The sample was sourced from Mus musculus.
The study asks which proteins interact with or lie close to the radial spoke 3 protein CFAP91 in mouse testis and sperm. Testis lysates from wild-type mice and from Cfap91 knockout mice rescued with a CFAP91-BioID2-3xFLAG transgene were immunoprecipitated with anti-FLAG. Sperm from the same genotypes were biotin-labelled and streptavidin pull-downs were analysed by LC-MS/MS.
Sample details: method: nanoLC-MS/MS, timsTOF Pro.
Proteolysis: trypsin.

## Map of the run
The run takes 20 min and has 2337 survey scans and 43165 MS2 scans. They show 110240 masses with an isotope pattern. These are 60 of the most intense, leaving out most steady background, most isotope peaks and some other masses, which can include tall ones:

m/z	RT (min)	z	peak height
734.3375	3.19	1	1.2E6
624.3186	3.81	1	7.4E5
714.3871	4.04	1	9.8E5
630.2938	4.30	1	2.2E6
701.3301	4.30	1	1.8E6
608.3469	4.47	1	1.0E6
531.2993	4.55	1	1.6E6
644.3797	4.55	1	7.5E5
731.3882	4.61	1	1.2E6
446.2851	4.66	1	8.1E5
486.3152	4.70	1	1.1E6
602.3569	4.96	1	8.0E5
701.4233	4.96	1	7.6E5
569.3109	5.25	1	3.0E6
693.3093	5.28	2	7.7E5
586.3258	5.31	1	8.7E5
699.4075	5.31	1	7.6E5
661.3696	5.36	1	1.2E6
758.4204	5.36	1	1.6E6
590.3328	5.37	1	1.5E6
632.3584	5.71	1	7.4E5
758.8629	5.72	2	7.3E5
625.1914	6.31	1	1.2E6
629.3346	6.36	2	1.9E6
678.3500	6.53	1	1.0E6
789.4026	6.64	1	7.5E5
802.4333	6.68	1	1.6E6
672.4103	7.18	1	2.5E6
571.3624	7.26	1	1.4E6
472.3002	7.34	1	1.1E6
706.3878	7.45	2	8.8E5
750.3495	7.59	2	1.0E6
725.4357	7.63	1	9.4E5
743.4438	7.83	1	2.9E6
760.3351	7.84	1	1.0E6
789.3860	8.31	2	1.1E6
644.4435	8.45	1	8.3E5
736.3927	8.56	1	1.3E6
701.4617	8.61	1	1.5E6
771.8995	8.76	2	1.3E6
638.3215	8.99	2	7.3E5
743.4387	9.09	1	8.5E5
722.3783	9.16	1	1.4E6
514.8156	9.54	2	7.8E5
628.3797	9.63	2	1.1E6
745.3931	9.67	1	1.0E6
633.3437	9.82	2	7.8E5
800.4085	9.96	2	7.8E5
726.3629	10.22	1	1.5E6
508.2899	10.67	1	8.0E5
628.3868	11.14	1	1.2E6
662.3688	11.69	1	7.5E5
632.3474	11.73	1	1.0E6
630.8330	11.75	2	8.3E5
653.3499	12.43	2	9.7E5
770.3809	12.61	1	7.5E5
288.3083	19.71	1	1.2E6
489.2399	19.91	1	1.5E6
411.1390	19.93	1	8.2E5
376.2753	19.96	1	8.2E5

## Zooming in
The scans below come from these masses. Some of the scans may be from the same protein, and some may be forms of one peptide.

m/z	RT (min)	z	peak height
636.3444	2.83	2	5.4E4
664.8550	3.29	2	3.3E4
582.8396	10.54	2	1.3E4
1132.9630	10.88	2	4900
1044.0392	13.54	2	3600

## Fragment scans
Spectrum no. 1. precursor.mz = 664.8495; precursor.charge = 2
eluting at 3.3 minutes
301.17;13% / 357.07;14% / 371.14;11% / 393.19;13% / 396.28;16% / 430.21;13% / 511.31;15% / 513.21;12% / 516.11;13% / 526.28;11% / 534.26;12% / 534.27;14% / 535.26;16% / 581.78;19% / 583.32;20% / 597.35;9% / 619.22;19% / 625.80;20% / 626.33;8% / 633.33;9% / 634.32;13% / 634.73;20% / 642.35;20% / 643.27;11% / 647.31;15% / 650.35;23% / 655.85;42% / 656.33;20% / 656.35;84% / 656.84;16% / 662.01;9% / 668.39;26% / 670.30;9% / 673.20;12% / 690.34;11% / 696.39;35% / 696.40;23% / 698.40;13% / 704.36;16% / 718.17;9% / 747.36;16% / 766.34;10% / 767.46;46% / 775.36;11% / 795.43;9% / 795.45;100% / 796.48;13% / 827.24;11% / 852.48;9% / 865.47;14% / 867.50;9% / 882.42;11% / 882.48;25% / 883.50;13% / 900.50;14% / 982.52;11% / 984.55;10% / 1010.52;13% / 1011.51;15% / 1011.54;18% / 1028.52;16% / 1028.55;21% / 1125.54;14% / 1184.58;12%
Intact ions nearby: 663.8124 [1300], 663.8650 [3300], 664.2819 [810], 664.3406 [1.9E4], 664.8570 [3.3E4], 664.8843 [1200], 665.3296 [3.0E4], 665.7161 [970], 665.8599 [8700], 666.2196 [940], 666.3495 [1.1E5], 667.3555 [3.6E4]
Candidate sequences:
#1 [Carbamidomethyl]-SRPLNAVSQDGK (favoured)
Protein: Y-box-binding protein 3 (Ybx3, Q9JKB3), if the peptide is right
Ion assignments: 301.17 -> b2 | 511.31 -> b4 | 534.26 -> y5 | 633.33 -> y6 | 655.85 -> precursor-18^2 | 656.33 -> precursor-17^2 | 668.39 -> a6 | 696.39 -> b6 | 704.36 -> y7 | 767.46 -> a7 | 795.45 -> b7 | 865.47 -> b8-17 | 882.48 -> b8 | 1010.52 -> y10-18 | 1011.51 -> y10-17 | 1028.55 -> y10

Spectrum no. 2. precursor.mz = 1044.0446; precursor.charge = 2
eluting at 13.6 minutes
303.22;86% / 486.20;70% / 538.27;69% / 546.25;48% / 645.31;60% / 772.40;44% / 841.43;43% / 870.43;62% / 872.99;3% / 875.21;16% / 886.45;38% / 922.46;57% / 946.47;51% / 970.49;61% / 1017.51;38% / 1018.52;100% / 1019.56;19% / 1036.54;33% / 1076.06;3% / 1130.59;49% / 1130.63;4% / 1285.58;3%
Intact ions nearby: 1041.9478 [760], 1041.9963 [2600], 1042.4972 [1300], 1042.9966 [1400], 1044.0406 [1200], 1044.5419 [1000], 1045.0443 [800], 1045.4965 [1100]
Candidate sequences:
#1 LISLTDENALAGNE[Carbamidomethyl]ELTVK (outside chance)
#2 LISLTDENALAGNEE[Carbamidomethyl]LTVK (outside chance)
The doubt is over which residue is modified.
Protein: Endoplasmin (Hsp90b1, P08113), if the peptide is right
Ion assignments, assuming the first: 772.40 -> b7 | 886.45 -> b8 | 922.46 -> y17-17^2 | 946.47 -> y8 | 1017.51 -> y9 | 1130.59 -> y10

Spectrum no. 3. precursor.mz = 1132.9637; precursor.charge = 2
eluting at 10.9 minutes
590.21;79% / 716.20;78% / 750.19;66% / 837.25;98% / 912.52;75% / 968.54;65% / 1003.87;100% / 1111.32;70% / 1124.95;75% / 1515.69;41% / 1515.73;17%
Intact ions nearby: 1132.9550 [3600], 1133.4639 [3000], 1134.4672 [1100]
Candidate sequences:
#1 C[Carbamidomethyl]C[Carbamidomethyl]QWDSC[Carbamidomethyl]NGEGPPTDQLLK (uncertain)
Protein: Lymphocyte antigen 6K (Ly6k, Q9CWP4), if the peptide is right
Ion assignments: 837.25 -> b6 | 968.54 -> y9 | 1111.32 -> b8 | 1515.69 -> y14

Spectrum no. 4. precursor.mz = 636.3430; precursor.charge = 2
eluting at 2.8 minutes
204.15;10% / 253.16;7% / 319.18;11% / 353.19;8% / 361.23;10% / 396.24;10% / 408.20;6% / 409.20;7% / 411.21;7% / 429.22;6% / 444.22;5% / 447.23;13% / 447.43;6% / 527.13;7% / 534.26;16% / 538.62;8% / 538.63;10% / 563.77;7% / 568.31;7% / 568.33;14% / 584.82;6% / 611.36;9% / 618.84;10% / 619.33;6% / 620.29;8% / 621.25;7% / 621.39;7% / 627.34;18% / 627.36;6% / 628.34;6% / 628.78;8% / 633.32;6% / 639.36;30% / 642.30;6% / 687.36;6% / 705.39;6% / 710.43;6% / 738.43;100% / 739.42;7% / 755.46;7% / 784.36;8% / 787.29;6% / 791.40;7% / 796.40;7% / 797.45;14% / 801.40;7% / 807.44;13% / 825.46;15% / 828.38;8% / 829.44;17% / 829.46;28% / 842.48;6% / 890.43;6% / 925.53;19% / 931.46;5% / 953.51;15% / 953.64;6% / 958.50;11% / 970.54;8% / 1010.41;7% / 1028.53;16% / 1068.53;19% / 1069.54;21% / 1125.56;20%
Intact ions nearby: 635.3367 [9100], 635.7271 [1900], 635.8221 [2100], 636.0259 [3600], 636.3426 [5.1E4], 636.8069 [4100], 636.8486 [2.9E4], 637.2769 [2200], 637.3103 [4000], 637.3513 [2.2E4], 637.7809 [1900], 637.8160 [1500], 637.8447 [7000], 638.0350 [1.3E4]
Candidate sequences:
#1 SRPLNAVSQDGK (secure)
Protein: Y-box-binding protein 3 (Ybx3, Q9JKB3)
Ion assignments: 429.22 -> y4-18 | 534.26 -> y5 | 568.31 -> b5 | 611.36 -> a6 | 627.34 -> precursor-18^2 | 633.32 -> y6 | 639.36 -> b6 | 710.43 -> a7 | 738.43 -> b7 | 807.44 -> b8-18 | 825.46 -> b8 | 925.53 -> a9 | 953.51 -> b9 | 1028.53 -> y10 | 1068.53 -> b10 | 1069.54 -> b10 iso1 | 1125.56 -> b11

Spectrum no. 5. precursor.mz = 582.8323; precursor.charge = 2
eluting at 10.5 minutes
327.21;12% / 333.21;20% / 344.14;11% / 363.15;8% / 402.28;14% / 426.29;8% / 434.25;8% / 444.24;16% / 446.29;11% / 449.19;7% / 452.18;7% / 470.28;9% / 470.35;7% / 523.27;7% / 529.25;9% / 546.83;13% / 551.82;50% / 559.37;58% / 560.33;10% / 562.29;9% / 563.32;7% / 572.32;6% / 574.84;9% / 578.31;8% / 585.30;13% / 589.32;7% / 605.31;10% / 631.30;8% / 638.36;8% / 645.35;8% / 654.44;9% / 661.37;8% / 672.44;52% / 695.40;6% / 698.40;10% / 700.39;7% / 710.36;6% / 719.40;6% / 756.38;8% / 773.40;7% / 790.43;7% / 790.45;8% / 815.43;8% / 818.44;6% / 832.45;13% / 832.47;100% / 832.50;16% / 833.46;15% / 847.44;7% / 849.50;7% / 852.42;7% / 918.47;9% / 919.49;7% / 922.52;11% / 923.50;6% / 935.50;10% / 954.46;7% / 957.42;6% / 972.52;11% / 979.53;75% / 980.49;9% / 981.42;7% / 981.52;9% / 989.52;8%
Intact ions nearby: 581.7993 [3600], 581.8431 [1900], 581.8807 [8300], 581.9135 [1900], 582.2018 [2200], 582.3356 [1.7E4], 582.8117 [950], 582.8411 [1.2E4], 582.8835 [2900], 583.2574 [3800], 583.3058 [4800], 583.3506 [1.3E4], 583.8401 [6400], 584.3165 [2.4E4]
Candidate sequences:
#1 [Carbamidomethyl]-KFC[Carbamidomethyl]LLAVTR (uncertain)
#2 K[Carbamidomethyl]FC[Carbamidomethyl]LLAVTR (outside chance)
The doubt is over which residue is modified.
Protein: Lymphocyte antigen 6K (Ly6k, Q9CWP4)
Ion assignments, assuming the first: 559.37 -> y5 | 654.44 -> y6-18 | 672.44 -> y6 | 719.40 -> b5 | 773.40 -> b6-17 | 790.43 -> b6 | 815.43 -> y7-17 | 832.47 -> y7 | 972.52 -> b8-18 | 979.53 -> y8

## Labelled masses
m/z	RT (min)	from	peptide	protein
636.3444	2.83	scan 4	SRPLNAVSQDGK	Ybx3
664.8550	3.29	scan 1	[Carbamidomethyl]-SRPLNAVSQDGK (uncertain)	Ybx3, if the peptide is right
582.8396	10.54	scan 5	[Carbamidomethyl]-KFC[Carbamidomethyl]LLAVTR (site uncertain)	Ly6k
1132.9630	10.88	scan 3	C[Carbamidomethyl]C[Carbamidomethyl]QWDSC[Carbamidomethyl]NGEGPPTDQLLK (uncertain)	Ly6k, if the peptide is right
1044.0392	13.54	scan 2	LISLTDENALAGNE[Carbamidomethyl]ELTVK (only a guess)	Hsp90b1, if the peptide is right